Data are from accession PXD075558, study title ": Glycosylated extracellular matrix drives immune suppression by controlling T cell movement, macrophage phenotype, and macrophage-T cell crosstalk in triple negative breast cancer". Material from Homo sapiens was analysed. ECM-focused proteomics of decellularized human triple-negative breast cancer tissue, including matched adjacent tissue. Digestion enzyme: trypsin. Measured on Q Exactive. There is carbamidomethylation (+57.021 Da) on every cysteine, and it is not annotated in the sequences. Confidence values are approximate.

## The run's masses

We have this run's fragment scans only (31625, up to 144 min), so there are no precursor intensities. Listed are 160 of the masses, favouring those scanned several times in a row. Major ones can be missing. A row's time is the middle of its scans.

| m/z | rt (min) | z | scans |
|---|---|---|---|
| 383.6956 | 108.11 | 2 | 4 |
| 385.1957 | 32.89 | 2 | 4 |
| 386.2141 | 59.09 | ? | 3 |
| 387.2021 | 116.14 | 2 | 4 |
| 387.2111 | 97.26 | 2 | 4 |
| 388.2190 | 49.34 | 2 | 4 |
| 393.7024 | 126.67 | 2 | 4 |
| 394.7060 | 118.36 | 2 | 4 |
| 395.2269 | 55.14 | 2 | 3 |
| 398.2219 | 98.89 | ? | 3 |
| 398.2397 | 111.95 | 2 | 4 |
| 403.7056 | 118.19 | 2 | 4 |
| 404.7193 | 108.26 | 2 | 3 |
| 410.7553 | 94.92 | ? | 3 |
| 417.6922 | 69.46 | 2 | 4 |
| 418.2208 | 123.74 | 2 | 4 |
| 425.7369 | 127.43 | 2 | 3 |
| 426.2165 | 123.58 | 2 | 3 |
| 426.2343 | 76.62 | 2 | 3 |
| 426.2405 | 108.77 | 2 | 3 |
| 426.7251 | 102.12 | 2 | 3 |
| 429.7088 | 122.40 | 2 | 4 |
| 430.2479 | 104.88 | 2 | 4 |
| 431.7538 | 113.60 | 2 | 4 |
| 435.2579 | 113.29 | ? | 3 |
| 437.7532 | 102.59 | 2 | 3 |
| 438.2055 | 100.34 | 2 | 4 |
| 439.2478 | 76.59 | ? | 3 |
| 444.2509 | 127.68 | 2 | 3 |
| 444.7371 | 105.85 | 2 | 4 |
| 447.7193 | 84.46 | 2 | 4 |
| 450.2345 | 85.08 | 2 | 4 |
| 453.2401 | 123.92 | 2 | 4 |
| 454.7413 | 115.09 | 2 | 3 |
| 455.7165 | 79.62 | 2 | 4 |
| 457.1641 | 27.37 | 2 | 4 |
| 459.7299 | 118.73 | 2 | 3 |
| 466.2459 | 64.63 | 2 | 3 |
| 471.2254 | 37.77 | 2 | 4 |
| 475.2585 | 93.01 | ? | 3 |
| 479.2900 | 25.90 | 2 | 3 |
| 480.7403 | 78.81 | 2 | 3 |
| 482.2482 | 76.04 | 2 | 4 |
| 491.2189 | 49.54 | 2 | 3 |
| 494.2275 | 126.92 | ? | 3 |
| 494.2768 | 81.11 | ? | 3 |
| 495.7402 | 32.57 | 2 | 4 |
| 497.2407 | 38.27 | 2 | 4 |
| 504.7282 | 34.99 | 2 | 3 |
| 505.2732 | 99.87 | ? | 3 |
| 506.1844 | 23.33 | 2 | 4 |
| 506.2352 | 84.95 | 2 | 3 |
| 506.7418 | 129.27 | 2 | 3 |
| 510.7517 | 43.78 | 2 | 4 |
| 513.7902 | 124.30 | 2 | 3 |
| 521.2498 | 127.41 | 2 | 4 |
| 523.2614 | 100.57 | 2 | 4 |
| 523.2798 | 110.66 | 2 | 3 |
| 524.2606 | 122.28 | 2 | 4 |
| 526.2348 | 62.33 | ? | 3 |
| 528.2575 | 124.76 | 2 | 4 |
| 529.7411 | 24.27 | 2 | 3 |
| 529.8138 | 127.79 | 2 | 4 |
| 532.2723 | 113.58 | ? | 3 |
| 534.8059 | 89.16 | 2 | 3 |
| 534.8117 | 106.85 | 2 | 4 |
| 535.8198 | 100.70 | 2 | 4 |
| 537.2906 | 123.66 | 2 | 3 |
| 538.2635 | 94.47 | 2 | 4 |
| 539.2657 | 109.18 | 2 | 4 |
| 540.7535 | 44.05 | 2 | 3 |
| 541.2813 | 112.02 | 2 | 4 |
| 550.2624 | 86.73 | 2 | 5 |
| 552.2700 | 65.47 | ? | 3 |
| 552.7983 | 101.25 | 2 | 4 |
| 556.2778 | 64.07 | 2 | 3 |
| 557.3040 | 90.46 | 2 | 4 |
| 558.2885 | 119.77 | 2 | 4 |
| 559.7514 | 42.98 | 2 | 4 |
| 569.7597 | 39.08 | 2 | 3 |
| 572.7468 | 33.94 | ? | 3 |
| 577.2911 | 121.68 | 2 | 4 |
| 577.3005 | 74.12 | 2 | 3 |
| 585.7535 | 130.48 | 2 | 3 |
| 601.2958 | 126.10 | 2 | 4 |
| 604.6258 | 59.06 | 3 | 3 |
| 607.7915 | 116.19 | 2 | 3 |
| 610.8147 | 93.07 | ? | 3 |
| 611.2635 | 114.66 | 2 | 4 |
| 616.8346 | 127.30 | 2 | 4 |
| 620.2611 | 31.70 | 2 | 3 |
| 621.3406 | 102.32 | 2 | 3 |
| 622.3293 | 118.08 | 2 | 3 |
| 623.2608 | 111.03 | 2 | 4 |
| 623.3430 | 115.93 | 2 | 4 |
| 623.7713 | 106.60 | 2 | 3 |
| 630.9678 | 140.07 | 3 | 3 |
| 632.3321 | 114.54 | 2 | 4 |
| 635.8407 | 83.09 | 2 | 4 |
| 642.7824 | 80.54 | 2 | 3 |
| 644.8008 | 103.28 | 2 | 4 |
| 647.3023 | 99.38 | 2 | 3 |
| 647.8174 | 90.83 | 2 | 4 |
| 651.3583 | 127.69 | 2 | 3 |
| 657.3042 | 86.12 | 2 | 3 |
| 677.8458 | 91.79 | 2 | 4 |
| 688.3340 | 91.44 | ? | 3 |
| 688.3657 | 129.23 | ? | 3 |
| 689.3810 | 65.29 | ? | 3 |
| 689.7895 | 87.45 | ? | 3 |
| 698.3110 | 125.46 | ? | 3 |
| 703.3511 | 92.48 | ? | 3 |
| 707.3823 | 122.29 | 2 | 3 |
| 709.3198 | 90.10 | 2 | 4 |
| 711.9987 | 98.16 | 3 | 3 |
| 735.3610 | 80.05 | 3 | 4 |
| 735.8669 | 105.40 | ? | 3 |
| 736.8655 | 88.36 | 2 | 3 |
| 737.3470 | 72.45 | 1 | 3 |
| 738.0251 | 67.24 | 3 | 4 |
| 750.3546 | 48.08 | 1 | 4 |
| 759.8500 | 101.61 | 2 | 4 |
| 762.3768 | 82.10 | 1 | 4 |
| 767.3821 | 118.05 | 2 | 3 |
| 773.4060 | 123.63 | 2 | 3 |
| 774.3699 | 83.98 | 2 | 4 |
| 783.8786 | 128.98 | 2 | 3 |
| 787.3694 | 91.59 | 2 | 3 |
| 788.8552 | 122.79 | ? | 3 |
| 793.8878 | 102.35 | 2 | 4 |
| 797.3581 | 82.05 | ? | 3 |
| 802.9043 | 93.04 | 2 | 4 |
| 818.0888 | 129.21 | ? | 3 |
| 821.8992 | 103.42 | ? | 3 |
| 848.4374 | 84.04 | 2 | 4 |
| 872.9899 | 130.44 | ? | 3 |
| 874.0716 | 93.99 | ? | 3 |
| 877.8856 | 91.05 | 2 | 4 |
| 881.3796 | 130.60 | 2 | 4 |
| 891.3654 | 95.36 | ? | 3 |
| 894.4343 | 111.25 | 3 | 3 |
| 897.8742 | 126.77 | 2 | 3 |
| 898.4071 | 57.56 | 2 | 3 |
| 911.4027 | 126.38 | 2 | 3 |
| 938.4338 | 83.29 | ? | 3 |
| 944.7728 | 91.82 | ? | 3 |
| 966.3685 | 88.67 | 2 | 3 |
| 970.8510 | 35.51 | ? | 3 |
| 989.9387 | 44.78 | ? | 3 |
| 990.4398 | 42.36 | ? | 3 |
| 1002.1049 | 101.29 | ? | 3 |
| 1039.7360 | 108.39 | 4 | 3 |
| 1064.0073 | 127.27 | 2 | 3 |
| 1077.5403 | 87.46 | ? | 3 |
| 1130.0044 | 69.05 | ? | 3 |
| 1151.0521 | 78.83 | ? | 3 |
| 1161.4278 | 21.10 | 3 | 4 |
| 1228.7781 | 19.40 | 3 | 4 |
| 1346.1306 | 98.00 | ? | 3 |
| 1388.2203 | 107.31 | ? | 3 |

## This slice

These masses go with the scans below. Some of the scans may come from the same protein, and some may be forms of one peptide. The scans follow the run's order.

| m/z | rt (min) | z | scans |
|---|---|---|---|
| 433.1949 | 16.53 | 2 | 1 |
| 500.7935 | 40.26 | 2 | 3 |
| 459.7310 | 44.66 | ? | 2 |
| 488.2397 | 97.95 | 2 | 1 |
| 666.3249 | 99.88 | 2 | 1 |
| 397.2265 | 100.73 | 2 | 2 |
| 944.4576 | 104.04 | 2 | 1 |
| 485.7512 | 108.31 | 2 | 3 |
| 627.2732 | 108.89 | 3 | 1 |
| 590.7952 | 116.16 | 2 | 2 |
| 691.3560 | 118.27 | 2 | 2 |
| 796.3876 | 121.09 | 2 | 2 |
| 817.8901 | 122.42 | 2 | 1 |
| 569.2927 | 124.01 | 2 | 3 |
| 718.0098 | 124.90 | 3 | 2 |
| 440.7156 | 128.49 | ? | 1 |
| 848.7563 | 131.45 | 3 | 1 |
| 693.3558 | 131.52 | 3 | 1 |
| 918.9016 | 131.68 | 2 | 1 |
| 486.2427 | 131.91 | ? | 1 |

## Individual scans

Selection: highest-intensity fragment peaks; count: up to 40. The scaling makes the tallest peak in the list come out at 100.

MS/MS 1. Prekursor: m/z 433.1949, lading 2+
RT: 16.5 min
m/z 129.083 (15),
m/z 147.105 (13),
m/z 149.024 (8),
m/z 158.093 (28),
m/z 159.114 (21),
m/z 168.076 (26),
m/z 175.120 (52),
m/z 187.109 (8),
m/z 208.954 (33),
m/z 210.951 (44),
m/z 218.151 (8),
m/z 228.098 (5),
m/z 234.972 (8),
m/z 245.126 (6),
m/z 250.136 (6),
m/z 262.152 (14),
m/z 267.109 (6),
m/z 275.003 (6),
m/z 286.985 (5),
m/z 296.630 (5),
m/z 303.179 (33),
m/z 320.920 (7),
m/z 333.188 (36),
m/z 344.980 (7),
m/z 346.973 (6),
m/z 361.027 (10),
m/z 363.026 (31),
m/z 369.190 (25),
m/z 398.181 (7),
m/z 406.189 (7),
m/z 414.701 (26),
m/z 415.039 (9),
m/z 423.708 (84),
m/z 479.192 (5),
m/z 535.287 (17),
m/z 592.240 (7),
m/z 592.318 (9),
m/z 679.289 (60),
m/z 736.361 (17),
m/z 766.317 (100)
Peak labels: y1-NH3 158.09, a2 159.11, y1 175.12, b2 187.11, y4^2 296.63, y2 303.18, y5 679.29, y6 766.32
Ranked matches:
  VSSCEQR (prob. 0.98)
Source protein: Palladin (PALLD, Q8WX93)

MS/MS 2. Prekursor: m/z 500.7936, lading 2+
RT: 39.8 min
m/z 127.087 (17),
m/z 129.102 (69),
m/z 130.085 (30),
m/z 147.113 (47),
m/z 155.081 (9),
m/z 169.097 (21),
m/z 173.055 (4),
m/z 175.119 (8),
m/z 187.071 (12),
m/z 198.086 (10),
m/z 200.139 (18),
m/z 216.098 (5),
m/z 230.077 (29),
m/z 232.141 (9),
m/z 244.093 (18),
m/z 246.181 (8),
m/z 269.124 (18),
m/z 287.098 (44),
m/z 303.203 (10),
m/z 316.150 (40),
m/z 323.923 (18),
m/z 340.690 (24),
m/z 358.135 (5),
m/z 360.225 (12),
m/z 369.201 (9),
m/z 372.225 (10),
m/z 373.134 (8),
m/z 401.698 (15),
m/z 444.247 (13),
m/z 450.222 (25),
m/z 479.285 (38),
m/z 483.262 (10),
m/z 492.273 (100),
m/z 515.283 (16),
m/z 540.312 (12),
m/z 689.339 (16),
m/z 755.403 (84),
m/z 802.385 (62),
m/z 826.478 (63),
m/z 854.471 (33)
Peak labels: y1-H2O 129.10, y1-NH3 130.09, y1 147.11, b1 173.06, a2 216.10, b2 244.09, y2 246.18, b6-H2O^2 369.20, b3 373.13, precursor-NH3^2 492.27, b6 755.40, a7 826.48, b7 854.47
Ranked matches:
  [+43.0058]-EAELRLVK (prob. 0.65)
  LLAERDGVK (prob. 0.10)
More than one peptide fits the precursor and some of the fragments.
Source protein: E3 ubiquitin-protein ligase RNF213 (RNF213, Q63HN8), if the peptide is right

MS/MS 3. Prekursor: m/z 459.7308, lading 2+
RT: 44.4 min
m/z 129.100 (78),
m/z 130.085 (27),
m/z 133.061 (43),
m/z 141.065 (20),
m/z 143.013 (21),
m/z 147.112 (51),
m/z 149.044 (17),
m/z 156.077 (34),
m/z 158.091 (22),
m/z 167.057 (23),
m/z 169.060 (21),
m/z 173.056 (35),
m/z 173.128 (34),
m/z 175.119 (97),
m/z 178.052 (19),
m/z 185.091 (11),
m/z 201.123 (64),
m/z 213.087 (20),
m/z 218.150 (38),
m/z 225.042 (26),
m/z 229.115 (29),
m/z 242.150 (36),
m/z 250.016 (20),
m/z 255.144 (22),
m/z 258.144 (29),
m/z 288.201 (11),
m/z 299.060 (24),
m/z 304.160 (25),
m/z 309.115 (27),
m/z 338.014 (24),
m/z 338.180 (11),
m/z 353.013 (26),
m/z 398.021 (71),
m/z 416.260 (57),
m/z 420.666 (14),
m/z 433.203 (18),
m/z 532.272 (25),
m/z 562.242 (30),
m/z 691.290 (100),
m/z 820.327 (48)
Peak labels: y1-NH3 158.09, y1 175.12, y2 304.16, y3 433.20, y4 562.24, y5 691.29
Ranked matches:
  KVEEEER (prob. 0.99)
Source protein: Chromodomain-helicase-DNA-binding protein 2 (CHD2, O14647) (or a close relative)

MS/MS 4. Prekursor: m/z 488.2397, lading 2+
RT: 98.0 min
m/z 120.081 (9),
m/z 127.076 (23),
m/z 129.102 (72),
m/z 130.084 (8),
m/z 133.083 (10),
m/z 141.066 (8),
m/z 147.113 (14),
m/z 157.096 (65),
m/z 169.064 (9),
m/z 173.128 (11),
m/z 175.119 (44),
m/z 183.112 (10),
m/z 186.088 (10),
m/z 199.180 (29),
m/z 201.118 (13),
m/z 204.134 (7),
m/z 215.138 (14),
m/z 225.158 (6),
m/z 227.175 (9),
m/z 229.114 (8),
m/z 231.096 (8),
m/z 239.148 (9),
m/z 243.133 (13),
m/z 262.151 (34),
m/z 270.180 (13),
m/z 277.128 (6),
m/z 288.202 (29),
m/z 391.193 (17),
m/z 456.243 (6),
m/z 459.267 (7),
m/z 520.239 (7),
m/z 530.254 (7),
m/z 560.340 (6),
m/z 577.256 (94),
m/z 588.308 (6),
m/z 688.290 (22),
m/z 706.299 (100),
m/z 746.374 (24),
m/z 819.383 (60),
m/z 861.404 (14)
Peak labels: a1 129.10, b1 157.10, y1 175.12, internal LE-CO 215.14, internal LE 243.13, y2 262.15, b2 270.18, y3 391.19, b4 456.24, y4 520.24, y5 577.26, y6-H2O 688.29, y6 706.30, y7 819.38
Ranked matches:
  [+43.0058]-LLEGEESR (prob. 0.90)
Source protein: Vimentin (VIM, P08670) (or a close relative)

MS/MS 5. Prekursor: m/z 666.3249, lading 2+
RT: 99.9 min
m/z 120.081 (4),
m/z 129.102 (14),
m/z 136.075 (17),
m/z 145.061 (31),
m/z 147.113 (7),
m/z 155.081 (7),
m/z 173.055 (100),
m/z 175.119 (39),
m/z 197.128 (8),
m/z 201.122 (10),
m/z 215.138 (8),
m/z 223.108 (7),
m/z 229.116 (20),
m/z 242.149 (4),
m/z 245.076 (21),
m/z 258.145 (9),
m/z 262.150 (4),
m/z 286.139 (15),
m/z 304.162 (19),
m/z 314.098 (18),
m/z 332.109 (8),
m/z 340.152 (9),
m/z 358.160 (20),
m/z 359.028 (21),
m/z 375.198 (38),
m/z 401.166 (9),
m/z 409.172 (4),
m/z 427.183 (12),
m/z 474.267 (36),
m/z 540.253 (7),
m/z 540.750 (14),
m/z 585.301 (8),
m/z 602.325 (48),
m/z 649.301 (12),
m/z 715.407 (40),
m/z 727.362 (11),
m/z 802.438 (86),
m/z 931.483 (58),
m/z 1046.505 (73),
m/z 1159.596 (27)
Peak labels: a1 145.06, b1 173.06, y1 175.12, internal SL 201.12, internal LD 229.12, internal LQ 242.15, internal DE 245.08, a2 258.15, b2 286.14, y2 304.16, internal DES-H2O 314.10, internal DES 332.11, internal LDE-H2O 340.15, internal LDE 358.16, y3 375.20, b3 401.17, y4 474.27, y5-NH3 585.30, y5 602.33, y6 715.41, y7 802.44, y8 931.48, y9 1046.51, y10 1159.60
Ranked matches:
  [+43.0058]-ELDESLQVAER (prob. 0.90)
Source protein: Clusterin (CLU, P10909)

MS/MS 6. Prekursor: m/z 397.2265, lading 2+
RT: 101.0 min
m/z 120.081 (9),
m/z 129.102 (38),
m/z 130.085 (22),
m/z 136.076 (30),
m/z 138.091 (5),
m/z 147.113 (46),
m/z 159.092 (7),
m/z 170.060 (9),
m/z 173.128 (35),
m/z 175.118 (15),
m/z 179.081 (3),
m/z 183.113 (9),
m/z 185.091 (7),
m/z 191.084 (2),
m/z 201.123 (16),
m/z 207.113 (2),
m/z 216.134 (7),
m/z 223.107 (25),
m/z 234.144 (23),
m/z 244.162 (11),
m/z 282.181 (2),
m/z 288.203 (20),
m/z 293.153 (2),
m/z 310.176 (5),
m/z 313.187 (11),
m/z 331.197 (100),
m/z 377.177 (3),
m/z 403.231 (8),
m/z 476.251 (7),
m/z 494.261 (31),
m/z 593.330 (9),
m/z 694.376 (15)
Peak labels: y1-H2O 129.10, y1-NH3 130.09, Y immonium 136.08, y1 147.11, a2 173.13, b2-H2O 183.11, internal PS 185.09, b2 201.12, y2-H2O 216.13, y2 234.14, b3-H2O 282.18, y3-H2O 313.19, y3 331.20, y4-H2O 476.25, y4 494.26, y5 593.33, y6 694.38
Ranked matches:
  VTVYPSK (prob. 0.99)
Source protein: HLA class II histocompatibility antigen, DRB1 beta chain (HLA-DRB1, P01911) (or a close relative)

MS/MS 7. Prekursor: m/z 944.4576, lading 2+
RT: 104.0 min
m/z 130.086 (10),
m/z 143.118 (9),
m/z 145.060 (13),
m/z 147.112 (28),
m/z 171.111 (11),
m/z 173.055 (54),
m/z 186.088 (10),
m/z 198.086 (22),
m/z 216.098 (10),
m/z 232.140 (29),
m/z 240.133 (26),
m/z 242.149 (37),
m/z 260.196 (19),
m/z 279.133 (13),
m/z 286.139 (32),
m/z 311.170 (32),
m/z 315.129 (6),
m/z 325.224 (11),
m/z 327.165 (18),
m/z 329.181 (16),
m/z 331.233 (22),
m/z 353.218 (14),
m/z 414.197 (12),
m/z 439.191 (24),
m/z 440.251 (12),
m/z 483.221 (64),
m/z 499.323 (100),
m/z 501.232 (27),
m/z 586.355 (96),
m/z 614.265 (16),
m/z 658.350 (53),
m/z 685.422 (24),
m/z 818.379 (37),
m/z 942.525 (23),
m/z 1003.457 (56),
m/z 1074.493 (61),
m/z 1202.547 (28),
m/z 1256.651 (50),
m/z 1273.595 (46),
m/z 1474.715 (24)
Peak labels: y1-NH3 130.09, a1 145.06, y1 147.11, b1 173.06, internal QS-H2O 198.09, internal QS 216.10, internal PAA 240.13, internal LQ 242.15, y2 260.20, b2 286.14, internal LQS-H2O 311.17, internal ADQ 315.13, internal SPAA 327.17, internal LQS 329.18, y3 331.23, internal PAAI 353.22, b3 414.20, b4-H2O 483.22, y5 499.32, b4 501.23, y6 586.36, b5-H2O 614.27, y7 685.42, y9 942.53, y12 1256.65, y14 1474.72
Ranked matches:
  [+43.0058]-ELQSMADQEQVSPAAIK (prob. 0.90)
Source protein: Pyrroline-5-carboxylate reductase 1, mitochondrial (PYCR1, P32322)

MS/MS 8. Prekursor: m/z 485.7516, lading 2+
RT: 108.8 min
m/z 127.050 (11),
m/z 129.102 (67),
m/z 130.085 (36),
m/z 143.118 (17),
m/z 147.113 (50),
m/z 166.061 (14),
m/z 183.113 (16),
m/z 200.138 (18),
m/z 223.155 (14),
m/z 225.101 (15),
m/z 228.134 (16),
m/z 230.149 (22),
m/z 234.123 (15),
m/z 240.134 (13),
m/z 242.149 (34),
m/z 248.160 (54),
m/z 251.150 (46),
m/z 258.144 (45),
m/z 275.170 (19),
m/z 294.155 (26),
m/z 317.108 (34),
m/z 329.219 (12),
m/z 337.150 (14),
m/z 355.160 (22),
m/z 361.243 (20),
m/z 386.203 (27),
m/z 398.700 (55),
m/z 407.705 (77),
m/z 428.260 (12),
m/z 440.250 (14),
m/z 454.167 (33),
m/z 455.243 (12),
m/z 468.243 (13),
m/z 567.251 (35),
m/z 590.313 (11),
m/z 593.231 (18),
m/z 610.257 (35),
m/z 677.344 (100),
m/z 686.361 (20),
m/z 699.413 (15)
Peak labels: a1 129.10, y1-NH3 130.09, y1 147.11, y2-H2O 200.14, b2 294.16, y8-H2O^2 398.70, y8^2 407.71, y6 590.31, y7 677.34
Ranked matches:
  [+43.0058]-LHSPTSSAK (prob. 0.85)
Source protein: TBC1 domain family member 8B (TBC1D8B, Q0IIM8)

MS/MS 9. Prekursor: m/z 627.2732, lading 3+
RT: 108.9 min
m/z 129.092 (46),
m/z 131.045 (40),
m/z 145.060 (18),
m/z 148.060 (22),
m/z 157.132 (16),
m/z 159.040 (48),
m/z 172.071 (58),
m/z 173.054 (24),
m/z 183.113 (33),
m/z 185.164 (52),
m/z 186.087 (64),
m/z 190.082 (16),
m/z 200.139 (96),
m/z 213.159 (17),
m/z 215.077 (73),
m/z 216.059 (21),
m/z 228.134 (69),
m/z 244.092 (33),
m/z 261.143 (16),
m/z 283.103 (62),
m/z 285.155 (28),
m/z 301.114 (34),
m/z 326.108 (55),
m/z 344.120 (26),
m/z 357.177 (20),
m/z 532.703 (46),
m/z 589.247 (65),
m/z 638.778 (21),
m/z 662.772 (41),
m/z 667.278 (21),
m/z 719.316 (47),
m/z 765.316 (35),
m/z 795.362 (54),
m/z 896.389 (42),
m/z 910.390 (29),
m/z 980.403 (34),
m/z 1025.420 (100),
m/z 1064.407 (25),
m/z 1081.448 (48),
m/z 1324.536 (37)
Peak labels: a1 131.05, y1 148.06, b1 159.04, b2 216.06, y2 261.14, internal GQV 285.16, b3-H2O 326.11, b3 344.12, internal INE 357.18, y11^2 662.77, y12^2 719.32, y6 765.32, y8 980.40, y9-NH3 1064.41, y9 1081.45, y11 1324.54
Ranked matches:
  [+43.0058]-DGQVINETSQHHDDLE (prob. 0.60)
Source protein: Vimentin (VIM, P08670), if the peptide is right

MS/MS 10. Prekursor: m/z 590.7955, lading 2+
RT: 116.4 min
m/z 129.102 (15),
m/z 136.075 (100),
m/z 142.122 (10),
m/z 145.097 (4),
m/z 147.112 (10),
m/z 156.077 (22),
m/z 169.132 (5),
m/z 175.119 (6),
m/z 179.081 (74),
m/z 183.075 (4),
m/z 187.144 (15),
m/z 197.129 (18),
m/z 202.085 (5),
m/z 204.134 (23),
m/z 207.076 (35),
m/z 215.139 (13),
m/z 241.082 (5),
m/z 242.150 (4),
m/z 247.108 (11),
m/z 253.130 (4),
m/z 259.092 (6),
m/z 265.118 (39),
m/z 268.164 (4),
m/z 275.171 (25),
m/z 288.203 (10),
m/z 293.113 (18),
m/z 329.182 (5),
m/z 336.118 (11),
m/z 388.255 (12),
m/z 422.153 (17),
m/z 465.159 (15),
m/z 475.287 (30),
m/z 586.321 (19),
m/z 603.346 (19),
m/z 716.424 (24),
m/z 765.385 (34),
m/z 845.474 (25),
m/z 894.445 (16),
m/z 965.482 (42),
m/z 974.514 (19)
Peak labels: y1-H2O 129.10, Y immonium 136.08, y1 147.11, a1 179.08, y2 204.13, b1 207.08, internal EE-H2O 241.08, internal LQ 242.15, internal EE 259.09, y3 275.17, internal LQS 329.18, b2 336.12, y4 388.26, b3 465.16, y5 475.29, y6-NH3 586.32, y6 603.35, y7 716.42, y8 845.47, y9 974.51
Ranked matches:
  [+43.0058]-YEELQSLAGK (prob. 0.90)
Source protein: Keratin, type II cytoskeletal 8 (KRT8, P05787) (or a close relative)

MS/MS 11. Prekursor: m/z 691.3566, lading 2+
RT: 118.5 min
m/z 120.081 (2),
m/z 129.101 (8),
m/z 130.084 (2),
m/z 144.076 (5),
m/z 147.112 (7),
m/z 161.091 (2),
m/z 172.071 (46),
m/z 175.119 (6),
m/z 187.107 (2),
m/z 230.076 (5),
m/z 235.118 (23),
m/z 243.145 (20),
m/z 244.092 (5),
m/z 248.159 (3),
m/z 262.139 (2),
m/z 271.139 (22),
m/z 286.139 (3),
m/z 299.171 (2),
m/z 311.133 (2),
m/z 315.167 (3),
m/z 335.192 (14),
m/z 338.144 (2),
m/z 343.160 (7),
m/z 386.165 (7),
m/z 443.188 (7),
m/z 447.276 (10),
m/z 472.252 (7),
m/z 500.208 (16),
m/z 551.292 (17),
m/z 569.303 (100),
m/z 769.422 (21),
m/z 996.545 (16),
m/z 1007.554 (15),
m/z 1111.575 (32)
Peak labels: y1-H2O 129.10, y1-NH3 130.08, a2 144.08, y1 147.11, b2 172.07, internal DGG 230.08, internal PH 235.12, a3 243.15, y2 248.16, b3 271.14, internal AVD 286.14, internal GGLS 315.17, y3 335.19, internal AVDG 343.16, b4 386.17, b5 443.19, y4 472.25, b6 500.21, y5-H2O 551.29, y5 569.30, y7 769.42, y10 996.55, y11 1111.58
Ranked matches:
  [+43.0058]-GAVDGGLSIPHSTK (prob. 0.90)
Source protein: Large ribosomal subunit protein uL18 (RPL5, P46777)

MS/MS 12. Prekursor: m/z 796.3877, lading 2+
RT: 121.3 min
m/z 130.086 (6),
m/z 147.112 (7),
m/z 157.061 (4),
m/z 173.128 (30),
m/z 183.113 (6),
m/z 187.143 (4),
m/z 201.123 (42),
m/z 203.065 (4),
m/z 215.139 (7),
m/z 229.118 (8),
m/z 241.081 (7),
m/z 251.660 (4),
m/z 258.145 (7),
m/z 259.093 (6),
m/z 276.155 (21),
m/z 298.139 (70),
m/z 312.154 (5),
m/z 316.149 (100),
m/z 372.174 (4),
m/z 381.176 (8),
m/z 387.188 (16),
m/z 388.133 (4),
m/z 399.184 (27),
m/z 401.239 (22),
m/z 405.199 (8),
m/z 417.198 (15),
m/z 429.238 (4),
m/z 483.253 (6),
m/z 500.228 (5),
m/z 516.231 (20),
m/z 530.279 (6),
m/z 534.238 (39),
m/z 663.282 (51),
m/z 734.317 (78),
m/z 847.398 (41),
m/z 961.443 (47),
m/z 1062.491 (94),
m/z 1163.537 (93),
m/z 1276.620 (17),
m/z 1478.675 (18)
Peak labels: y1-NH3 130.09, y1 147.11, a2 173.13, b2-H2O 183.11, internal LT-CO 187.14, b2 201.12, internal SD 203.07, internal LT 215.14, internal DL 229.12, internal EE-H2O 241.08, y2-H2O 258.15, internal EE 259.09, y2 276.16, b3-H2O 298.14, b3 316.15, y3-H2O 387.19, internal EEE 388.13, a4 401.24, y3 405.20, internal SDLT 417.20, b4 429.24, y4-H2O 516.23, b5 530.28, y4 534.24, y5 663.28, y6 734.32, y7 847.40, y8 961.44, y9 1062.49, y10 1163.54, y11 1276.62, y13 1478.68
Ranked matches:
  ISDLTTNLAEEEEK (prob. 0.99)
Source protein: Myosin-11 (MYH11, P35749)

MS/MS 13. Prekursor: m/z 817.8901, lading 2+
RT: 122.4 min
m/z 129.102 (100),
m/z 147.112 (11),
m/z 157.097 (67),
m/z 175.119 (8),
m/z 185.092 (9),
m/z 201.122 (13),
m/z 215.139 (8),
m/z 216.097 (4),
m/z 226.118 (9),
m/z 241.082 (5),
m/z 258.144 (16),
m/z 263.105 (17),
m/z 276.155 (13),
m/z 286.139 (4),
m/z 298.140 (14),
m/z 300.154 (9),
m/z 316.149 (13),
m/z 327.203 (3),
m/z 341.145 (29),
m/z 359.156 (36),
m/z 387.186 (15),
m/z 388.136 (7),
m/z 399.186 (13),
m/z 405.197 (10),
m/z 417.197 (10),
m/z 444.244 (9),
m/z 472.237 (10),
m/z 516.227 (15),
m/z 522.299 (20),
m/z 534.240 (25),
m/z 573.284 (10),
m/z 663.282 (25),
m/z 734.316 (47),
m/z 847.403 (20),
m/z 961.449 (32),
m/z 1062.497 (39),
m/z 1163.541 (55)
Compared with scan 12, the neutral mass is about 43.00 Da heavier. The peaks in common include that scan's y3, y4, y5, y6, y7, y8, y9 and y10. Moved by the same mass: scan 12's b3 to 359.16, b4 to 472.24, b5 to 573.28.
Peak labels: a1 129.10, y1 147.11, b1 157.10, internal LT 215.14, internal TN 216.10, b2-H2O 226.12, y2-H2O 258.14, y2 276.16, internal SDL-H2O 298.14, internal SDL 316.15, b3-H2O 341.15, b3 359.16, y3-H2O 387.19, internal EEE 388.14, y3 405.20, internal SDLT 417.20, a4 444.24, b4 472.24, y4-H2O 516.23, y4 534.24, b5 573.28, y5 663.28, y6 734.32, y7 847.40, y8 961.45, y9 1062.50, y10 1163.54
Ranked matches:
  [+43.0058]-ISDLTTNLAEEEEK (prob. 0.90)
Source protein: Myosin-11 (MYH11, P35749)

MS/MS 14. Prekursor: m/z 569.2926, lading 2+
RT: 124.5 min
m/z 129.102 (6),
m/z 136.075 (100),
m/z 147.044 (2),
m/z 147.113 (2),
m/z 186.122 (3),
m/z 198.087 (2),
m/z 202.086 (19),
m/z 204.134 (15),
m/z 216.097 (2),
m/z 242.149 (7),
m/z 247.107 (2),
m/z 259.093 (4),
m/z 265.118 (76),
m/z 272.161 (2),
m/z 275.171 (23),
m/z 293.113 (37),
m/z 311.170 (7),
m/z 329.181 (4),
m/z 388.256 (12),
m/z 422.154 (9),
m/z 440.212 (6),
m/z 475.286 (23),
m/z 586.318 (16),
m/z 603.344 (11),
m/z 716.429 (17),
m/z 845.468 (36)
Relative to scan 10, the neutral mass is about 43.01 Da lighter. Recurring here: that scan's y1, y2, y3, y4, y5, y6, y7 and y8. Shifted by that mass: scan 10's b2 to 293.11, b3 to 422.15.
Peak labels: y1-H2O 129.10, Y immonium 136.08, y1 147.11, y2-H2O 186.12, internal QS-H2O 198.09, y2 204.13, internal QS 216.10, internal LQ 242.15, internal EE 259.09, a2 265.12, internal SLA 272.16, y3 275.17, b2 293.11, internal LQS-H2O 311.17, internal LQS 329.18, y4 388.26, b3 422.15, y5 475.29, y6-NH3 586.32, y6 603.34, y7 716.43, y8 845.47
Ranked matches:
  YEELQSLAGK (prob. 0.98)
Source protein: Keratin, type II cytoskeletal 8 (KRT8, P05787) (or a close relative)

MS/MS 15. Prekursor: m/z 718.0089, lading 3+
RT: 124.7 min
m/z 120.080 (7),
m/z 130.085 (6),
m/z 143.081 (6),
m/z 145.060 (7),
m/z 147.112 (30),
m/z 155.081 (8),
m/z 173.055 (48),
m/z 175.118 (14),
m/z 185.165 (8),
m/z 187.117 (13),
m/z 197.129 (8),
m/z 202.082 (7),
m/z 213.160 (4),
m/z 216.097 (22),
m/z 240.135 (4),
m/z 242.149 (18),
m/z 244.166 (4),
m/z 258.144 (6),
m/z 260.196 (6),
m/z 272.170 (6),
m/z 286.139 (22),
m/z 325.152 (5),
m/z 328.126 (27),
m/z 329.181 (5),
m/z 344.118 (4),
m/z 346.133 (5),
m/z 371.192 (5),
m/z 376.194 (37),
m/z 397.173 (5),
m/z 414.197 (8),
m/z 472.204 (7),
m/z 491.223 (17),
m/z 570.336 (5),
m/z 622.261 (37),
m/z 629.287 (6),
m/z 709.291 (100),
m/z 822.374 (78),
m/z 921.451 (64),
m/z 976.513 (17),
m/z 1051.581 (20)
Peak labels: a1 145.06, b1 173.06, y1 175.12, internal VL-CO 185.17, internal NS 202.08, internal VL 213.16, internal QS 216.10, internal LQ 242.15, a2 258.14, b2 286.14, internal LQS 329.18, y3 376.19, b3-NH3 397.17, b3 414.20, y4 491.22, y5 622.26, b5 629.29, y6 709.29, y7 822.37, y8 921.45
Ranked matches:
  [+43.0058]-ELQSQISDTSVVLSMDNSR (prob. 0.90)
Source protein: Keratin, type II cytoskeletal 8 (KRT8, P05787) (or a close relative)

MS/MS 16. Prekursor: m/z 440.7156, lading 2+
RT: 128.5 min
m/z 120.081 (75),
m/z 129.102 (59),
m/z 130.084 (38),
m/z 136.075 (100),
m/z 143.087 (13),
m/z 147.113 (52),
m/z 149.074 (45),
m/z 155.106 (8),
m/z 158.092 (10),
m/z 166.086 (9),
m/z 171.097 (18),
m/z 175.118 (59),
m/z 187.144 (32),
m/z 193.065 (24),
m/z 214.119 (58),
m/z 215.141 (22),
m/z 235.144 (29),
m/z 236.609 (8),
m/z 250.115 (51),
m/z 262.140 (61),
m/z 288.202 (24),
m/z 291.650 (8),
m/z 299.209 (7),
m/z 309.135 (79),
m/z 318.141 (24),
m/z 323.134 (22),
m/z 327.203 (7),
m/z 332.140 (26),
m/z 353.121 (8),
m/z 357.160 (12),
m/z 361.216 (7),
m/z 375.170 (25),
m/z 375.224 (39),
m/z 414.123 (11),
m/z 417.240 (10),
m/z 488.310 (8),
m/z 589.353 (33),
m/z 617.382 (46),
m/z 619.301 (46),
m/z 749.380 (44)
Peak labels: y1-H2O 129.10, y1-NH3 130.08, y1 147.11, y2 262.14, internal CTL-H2O 357.16, internal CTL 375.17, y3 375.22, y4 488.31, y5 589.35, b5 619.30, y6 749.38
Ranked matches:
  MCTLIDK (prob. 0.99)
Source protein: Coatomer subunit alpha (COPA, P53621)

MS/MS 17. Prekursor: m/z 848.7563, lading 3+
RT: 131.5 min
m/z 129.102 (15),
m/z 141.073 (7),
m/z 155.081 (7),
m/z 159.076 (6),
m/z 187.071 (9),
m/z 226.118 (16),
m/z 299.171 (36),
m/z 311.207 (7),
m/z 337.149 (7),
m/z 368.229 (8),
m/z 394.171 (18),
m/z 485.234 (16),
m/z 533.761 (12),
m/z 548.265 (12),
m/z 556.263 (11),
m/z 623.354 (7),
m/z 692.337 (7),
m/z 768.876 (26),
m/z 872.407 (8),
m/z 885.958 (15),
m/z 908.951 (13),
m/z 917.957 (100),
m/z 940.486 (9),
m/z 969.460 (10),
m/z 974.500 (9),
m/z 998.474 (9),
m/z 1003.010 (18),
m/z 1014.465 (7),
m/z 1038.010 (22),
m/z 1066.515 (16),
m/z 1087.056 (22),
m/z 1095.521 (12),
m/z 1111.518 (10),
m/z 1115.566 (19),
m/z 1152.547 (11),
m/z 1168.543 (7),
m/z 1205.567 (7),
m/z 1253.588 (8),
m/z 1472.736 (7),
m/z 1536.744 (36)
Peak labels: y1-H2O 129.10, internal GP 155.08, a2 159.08, b2 187.07, internal PQ 226.12, internal P[+15.9949]GK 299.17, y11^2 548.27, b8-H2O 692.34, y16^2 768.88, y19-H2O^2 908.95, y19^2 917.96, y20^2 974.50, y10 998.47, y21^2 1003.01, y23^2 1087.06, y11 1095.52, y24^2 1115.57, y12 1152.55, y13 1253.59, y16 1536.74
Ranked matches:
  GEQGPAGLP[+15.9949]GKP[+15.9949]GLTGPP[+15.9949]GNMGPQGPK (prob. 0.30)
Source protein: Collagen alpha-1(X) chain (COL10A1, Q03692), if the peptide is right

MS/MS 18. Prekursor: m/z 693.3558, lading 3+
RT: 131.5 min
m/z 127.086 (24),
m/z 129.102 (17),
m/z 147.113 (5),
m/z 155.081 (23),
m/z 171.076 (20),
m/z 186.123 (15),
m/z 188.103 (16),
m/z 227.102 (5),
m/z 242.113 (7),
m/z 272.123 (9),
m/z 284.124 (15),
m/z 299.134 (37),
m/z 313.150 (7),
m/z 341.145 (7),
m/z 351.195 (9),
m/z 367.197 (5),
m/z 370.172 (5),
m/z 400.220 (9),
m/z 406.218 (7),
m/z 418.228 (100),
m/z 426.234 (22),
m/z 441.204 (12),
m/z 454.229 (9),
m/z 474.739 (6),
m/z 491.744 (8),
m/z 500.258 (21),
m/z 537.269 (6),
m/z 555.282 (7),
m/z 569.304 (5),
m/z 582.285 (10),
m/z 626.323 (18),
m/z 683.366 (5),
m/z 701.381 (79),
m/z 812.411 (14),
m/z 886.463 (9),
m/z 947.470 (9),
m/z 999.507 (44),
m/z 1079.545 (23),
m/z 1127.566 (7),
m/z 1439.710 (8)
Peak labels: a2 127.09, y1-H2O 129.10, y1 147.11, b2 155.08, internal P[+15.9949]G 171.08, internal GK 186.12, internal PE 227.10, internal QP[+15.9949] 242.11, internal P[+15.9949]GT 272.12, b3 284.12, internal P[+15.9949]GQ 299.13, a4 313.15, b4 341.15, y7^2 351.20, internal AP[+15.9949]GQ 370.17, y4-H2O 400.22, y8-H2O^2 406.22, y4 418.23, a5 426.23, b5 454.23, y10-NH3^2 491.74, y10^2 500.26, y12-H2O^2 555.28, internal P[+15.9949]GQP[+15.9949]GI 582.29, y14-H2O^2 626.32, y7-H2O 683.37, y7 701.38, y8-NH3 812.41, y9 886.46, y10 999.51, b13 1079.55, y12 1127.57, y16 1439.71
Ranked matches:
  GPEGIGKP[+15.9949]GAAGAP[+15.9949]GQP[+15.9949]GIP[+15.9949]GTK (prob. 0.70)
Source protein: Collagen alpha-1(X) chain (COL10A1, Q03692), if the peptide is right

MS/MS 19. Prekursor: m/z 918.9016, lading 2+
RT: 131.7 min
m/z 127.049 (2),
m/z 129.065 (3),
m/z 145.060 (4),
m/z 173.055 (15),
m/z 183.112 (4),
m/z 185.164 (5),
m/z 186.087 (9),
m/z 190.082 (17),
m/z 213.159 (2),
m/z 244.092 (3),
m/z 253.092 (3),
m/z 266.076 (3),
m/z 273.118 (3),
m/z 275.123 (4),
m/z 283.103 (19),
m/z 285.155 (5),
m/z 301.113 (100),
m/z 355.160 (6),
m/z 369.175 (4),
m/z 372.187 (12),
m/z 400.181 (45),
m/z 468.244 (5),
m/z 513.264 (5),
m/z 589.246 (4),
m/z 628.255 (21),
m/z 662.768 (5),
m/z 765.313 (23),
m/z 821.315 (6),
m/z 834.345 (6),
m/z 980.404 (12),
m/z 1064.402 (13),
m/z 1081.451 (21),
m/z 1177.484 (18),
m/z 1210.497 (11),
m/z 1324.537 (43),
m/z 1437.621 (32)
Peak labels: a2 145.06, b2 173.06, internal VI-CO 185.16, internal GQ 186.09, internal VI 213.16, internal NE 244.09, internal HD 253.09, a3 273.12, internal HH 275.12, b3-H2O 283.10, internal GQV 285.16, b3 301.11, a4 372.19, b4 400.18, b5 513.26, y5 628.26, y11^2 662.77, y6 765.31, y8 980.40, y9 1081.45, y10 1210.50, y11 1324.54, y12 1437.62
Ranked matches:
  DGQVINETSQHHDDLE (prob. 0.99)
Source protein: Vimentin (VIM, P08670)

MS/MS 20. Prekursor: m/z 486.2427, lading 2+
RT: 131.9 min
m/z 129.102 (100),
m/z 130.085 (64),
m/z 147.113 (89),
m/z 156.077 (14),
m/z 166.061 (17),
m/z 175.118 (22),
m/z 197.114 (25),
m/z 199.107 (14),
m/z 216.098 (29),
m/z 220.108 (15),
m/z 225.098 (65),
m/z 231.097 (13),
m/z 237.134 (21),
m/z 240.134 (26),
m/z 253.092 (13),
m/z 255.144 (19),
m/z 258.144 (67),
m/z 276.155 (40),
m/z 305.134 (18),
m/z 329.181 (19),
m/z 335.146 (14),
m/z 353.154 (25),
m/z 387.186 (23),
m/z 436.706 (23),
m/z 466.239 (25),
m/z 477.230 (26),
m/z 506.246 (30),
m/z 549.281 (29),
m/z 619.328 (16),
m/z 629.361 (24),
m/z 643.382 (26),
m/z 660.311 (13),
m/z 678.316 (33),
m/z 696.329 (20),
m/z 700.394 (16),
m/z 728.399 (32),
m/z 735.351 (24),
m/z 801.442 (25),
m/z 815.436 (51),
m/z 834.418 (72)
Peak labels: y1-H2O 129.10, y1-NH3 130.09, y1 147.11, internal SQ 216.10, b2 225.10, internal TE 231.10, y2-H2O 258.14, y2 276.16, internal SQL 329.18, b3-H2O 335.15, b3 353.15, y3-H2O 387.19, b4 466.24, y4 506.25, b5-H2O 549.28, y5 619.33, b6-H2O 678.32, b6 696.33, y7 834.42
Ranked matches:
  HSQLTEEK (prob. 0.99)
Source protein: Myosin-11 (MYH11, P35749)

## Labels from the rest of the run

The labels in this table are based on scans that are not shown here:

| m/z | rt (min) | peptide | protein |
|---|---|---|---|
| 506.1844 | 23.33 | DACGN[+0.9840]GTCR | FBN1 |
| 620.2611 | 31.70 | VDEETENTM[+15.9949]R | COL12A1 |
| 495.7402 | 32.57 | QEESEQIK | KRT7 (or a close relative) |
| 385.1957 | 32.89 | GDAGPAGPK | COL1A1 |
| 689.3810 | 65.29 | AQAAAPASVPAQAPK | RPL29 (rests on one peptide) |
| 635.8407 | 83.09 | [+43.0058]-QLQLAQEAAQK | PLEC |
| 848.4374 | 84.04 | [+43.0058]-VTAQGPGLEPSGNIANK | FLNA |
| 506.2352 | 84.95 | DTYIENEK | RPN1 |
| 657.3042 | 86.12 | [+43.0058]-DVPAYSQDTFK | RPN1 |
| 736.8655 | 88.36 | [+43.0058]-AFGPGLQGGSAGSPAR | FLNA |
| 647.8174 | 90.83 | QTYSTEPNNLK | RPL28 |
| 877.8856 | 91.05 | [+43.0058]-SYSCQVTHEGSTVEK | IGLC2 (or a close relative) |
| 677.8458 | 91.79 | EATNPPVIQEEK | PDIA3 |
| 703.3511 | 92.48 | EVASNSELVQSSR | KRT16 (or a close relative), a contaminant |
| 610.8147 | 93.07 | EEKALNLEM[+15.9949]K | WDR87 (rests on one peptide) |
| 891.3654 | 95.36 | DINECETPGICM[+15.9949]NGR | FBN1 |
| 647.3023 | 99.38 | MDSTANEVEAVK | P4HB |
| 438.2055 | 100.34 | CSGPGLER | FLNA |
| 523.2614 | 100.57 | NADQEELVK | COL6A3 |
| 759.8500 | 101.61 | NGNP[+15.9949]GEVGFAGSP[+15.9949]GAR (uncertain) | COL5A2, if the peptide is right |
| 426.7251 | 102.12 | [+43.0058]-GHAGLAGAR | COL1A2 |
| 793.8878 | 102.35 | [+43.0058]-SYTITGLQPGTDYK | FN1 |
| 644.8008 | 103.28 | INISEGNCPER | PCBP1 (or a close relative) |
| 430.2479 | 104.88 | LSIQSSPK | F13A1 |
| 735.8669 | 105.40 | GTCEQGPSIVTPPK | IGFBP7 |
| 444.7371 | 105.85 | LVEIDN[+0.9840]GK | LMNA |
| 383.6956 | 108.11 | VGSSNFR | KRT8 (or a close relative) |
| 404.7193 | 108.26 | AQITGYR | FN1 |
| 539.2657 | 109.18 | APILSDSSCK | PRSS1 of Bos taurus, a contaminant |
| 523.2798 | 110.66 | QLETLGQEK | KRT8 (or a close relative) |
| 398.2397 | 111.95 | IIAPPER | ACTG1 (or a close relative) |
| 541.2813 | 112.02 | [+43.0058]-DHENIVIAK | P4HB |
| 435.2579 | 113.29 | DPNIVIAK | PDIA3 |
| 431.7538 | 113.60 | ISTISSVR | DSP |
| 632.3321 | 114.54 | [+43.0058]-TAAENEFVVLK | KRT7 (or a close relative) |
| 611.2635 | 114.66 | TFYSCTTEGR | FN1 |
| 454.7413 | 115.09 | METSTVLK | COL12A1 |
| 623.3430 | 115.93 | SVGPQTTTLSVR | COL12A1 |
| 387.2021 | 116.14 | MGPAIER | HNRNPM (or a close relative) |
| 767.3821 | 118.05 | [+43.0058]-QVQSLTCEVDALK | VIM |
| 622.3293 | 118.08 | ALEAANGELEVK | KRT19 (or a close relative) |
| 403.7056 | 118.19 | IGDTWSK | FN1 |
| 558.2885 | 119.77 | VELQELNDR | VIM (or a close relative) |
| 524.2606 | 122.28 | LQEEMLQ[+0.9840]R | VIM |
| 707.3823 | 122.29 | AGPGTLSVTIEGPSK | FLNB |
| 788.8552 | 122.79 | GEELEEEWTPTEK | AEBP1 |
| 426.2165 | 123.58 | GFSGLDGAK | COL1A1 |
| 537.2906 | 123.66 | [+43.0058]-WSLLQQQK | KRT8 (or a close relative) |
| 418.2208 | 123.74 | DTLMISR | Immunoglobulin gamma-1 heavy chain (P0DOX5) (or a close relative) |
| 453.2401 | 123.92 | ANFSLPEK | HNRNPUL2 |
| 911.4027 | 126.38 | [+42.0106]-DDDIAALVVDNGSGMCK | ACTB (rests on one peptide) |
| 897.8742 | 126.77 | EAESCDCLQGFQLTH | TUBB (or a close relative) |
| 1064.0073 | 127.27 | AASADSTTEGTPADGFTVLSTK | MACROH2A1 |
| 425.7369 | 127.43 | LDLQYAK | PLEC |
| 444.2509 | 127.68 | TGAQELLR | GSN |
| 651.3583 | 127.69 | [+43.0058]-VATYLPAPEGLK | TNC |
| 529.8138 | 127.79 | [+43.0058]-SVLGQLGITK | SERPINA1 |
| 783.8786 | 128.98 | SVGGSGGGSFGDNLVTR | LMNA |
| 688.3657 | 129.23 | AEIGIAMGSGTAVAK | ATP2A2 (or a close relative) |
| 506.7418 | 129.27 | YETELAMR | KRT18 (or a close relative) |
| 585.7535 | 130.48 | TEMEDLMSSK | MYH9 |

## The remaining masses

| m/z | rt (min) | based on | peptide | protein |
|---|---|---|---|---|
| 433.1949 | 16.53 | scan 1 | VSSCEQR | PALLD |
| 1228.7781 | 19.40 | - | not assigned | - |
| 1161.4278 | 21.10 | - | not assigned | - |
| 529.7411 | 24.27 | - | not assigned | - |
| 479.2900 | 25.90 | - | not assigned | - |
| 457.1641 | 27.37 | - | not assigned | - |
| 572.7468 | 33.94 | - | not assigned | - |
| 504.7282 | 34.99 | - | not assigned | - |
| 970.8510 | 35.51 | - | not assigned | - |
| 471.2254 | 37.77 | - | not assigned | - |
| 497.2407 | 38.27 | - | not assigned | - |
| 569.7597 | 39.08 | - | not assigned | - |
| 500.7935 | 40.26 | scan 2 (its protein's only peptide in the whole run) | [+43.0058]-EAELRLVK (uncertain) | RNF213, if the peptide is right (rests on one peptide) |
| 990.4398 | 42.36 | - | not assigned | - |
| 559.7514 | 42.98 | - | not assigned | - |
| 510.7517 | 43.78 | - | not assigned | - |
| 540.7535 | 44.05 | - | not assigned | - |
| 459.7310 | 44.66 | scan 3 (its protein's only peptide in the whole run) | KVEEEER | CHD2 (or a close relative) (rests on one peptide) |
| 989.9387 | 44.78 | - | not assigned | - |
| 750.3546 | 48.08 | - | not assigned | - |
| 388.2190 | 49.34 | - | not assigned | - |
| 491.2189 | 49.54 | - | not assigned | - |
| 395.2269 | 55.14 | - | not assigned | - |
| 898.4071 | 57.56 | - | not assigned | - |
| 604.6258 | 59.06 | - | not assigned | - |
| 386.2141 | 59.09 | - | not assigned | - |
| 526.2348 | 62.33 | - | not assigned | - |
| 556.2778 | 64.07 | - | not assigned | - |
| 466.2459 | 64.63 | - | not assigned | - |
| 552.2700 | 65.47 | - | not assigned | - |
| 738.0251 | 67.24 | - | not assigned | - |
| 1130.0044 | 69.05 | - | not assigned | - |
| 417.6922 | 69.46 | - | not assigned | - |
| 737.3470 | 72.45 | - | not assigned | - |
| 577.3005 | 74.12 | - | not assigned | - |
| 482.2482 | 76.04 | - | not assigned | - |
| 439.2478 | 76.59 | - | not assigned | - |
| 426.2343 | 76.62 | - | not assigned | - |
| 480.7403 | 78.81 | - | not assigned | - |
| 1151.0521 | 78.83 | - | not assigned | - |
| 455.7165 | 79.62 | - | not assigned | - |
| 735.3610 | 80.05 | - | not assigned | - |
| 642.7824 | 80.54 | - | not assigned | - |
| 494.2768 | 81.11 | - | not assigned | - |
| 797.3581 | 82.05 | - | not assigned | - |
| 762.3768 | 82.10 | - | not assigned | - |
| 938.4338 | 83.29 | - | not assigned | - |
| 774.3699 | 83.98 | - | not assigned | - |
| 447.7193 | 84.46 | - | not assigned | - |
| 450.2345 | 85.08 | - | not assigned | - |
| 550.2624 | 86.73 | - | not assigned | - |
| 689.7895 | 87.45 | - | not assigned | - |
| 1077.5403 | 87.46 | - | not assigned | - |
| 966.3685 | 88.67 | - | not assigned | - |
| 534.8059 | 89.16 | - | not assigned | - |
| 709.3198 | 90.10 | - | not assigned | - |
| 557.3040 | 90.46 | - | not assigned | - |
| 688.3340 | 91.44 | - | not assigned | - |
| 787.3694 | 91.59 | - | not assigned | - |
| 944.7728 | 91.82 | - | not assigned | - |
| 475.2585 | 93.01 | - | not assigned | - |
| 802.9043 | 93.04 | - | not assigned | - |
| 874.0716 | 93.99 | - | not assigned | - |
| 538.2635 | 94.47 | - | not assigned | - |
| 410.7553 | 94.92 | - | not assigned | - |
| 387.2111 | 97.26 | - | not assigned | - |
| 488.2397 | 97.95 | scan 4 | [+43.0058]-LLEGEESR | VIM (or a close relative) |
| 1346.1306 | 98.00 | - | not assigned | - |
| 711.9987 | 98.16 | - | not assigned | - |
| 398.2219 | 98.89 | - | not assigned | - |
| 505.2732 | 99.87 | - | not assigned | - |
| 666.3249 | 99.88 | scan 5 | [+43.0058]-ELDESLQVAER | CLU |
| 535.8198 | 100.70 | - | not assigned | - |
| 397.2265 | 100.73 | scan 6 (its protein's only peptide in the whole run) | VTVYPSK | HLA-DRB1 (or a close relative) (rests on one peptide) |
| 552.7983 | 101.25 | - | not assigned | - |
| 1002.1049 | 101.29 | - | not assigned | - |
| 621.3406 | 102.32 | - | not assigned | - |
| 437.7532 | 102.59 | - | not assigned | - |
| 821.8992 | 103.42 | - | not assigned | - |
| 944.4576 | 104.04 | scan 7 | [+43.0058]-ELQSMADQEQVSPAAIK | PYCR1 |
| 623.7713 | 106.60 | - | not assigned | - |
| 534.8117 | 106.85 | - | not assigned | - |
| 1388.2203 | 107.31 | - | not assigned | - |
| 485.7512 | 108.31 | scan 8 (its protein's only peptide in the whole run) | [+43.0058]-LHSPTSSAK | TBC1D8B (rests on one peptide) |
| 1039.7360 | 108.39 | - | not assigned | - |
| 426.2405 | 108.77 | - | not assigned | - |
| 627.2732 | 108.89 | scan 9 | [+43.0058]-DGQVINETSQHHDDLE (uncertain) | VIM, if the peptide is right |
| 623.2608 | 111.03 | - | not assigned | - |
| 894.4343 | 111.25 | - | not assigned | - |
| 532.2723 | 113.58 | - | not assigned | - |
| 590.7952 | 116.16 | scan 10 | [+43.0058]-YEELQSLAGK | KRT8 (or a close relative) |
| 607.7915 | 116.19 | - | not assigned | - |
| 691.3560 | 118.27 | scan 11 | [+43.0058]-GAVDGGLSIPHSTK | RPL5 |
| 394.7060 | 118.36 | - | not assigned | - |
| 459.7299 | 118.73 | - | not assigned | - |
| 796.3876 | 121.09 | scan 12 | ISDLTTNLAEEEEK | MYH11 |
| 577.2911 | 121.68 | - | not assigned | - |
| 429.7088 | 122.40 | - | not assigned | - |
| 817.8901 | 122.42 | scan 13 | [+43.0058]-ISDLTTNLAEEEEK | MYH11 |
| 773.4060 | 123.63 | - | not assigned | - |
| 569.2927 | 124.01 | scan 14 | YEELQSLAGK | KRT8 (or a close relative) |
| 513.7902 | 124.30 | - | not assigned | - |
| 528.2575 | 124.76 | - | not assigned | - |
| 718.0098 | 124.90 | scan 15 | [+43.0058]-ELQSQISDTSVVLSMDNSR | KRT8 (or a close relative) |
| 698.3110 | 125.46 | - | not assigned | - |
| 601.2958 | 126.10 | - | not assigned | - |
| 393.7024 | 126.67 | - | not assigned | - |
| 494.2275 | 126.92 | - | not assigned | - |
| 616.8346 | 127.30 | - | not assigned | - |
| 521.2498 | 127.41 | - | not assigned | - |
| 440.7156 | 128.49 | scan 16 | MCTLIDK | COPA |
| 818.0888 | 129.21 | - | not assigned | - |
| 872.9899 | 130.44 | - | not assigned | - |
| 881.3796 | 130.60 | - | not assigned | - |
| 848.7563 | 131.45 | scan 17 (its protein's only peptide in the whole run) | GEQGPAGLP[+15.9949]GKP[+15.9949]GLTGPP[+15.9949]GNMGPQGPK (only a guess) | COL10A1, if the peptide is right (rests on one peptide) |
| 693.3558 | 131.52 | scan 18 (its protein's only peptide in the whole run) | GPEGIGKP[+15.9949]GAAGAP[+15.9949]GQP[+15.9949]GIP[+15.9949]GTK (uncertain) | COL10A1, if the peptide is right (rests on one peptide) |
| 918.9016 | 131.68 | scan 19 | DGQVINETSQHHDDLE | VIM |
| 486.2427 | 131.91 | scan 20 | HSQLTEEK | MYH11 |
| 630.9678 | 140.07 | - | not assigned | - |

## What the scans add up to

- Scans 4 and 19: 2 peptides of Vimentin (VIM, P08670). These scans cover residues 403-410 and 451-466 of its 466 residues. 1 of the peptides could also come from a close relative. Scan 9 may belong here too.
- Scans 10, 14 and 15: 2 peptides of Keratin, type II cytoskeletal 8 (KRT8, P05787). These scans cover residues 234-252 and 286-295 of its 483 residues. 1 of the peptides could also come from a close relative.
- Scans 12, 13 and 20: 2 peptides of Myosin-11 (MYH11, P35749). These scans cover residues 882-889 and 1008-1021 of its 1972 residues.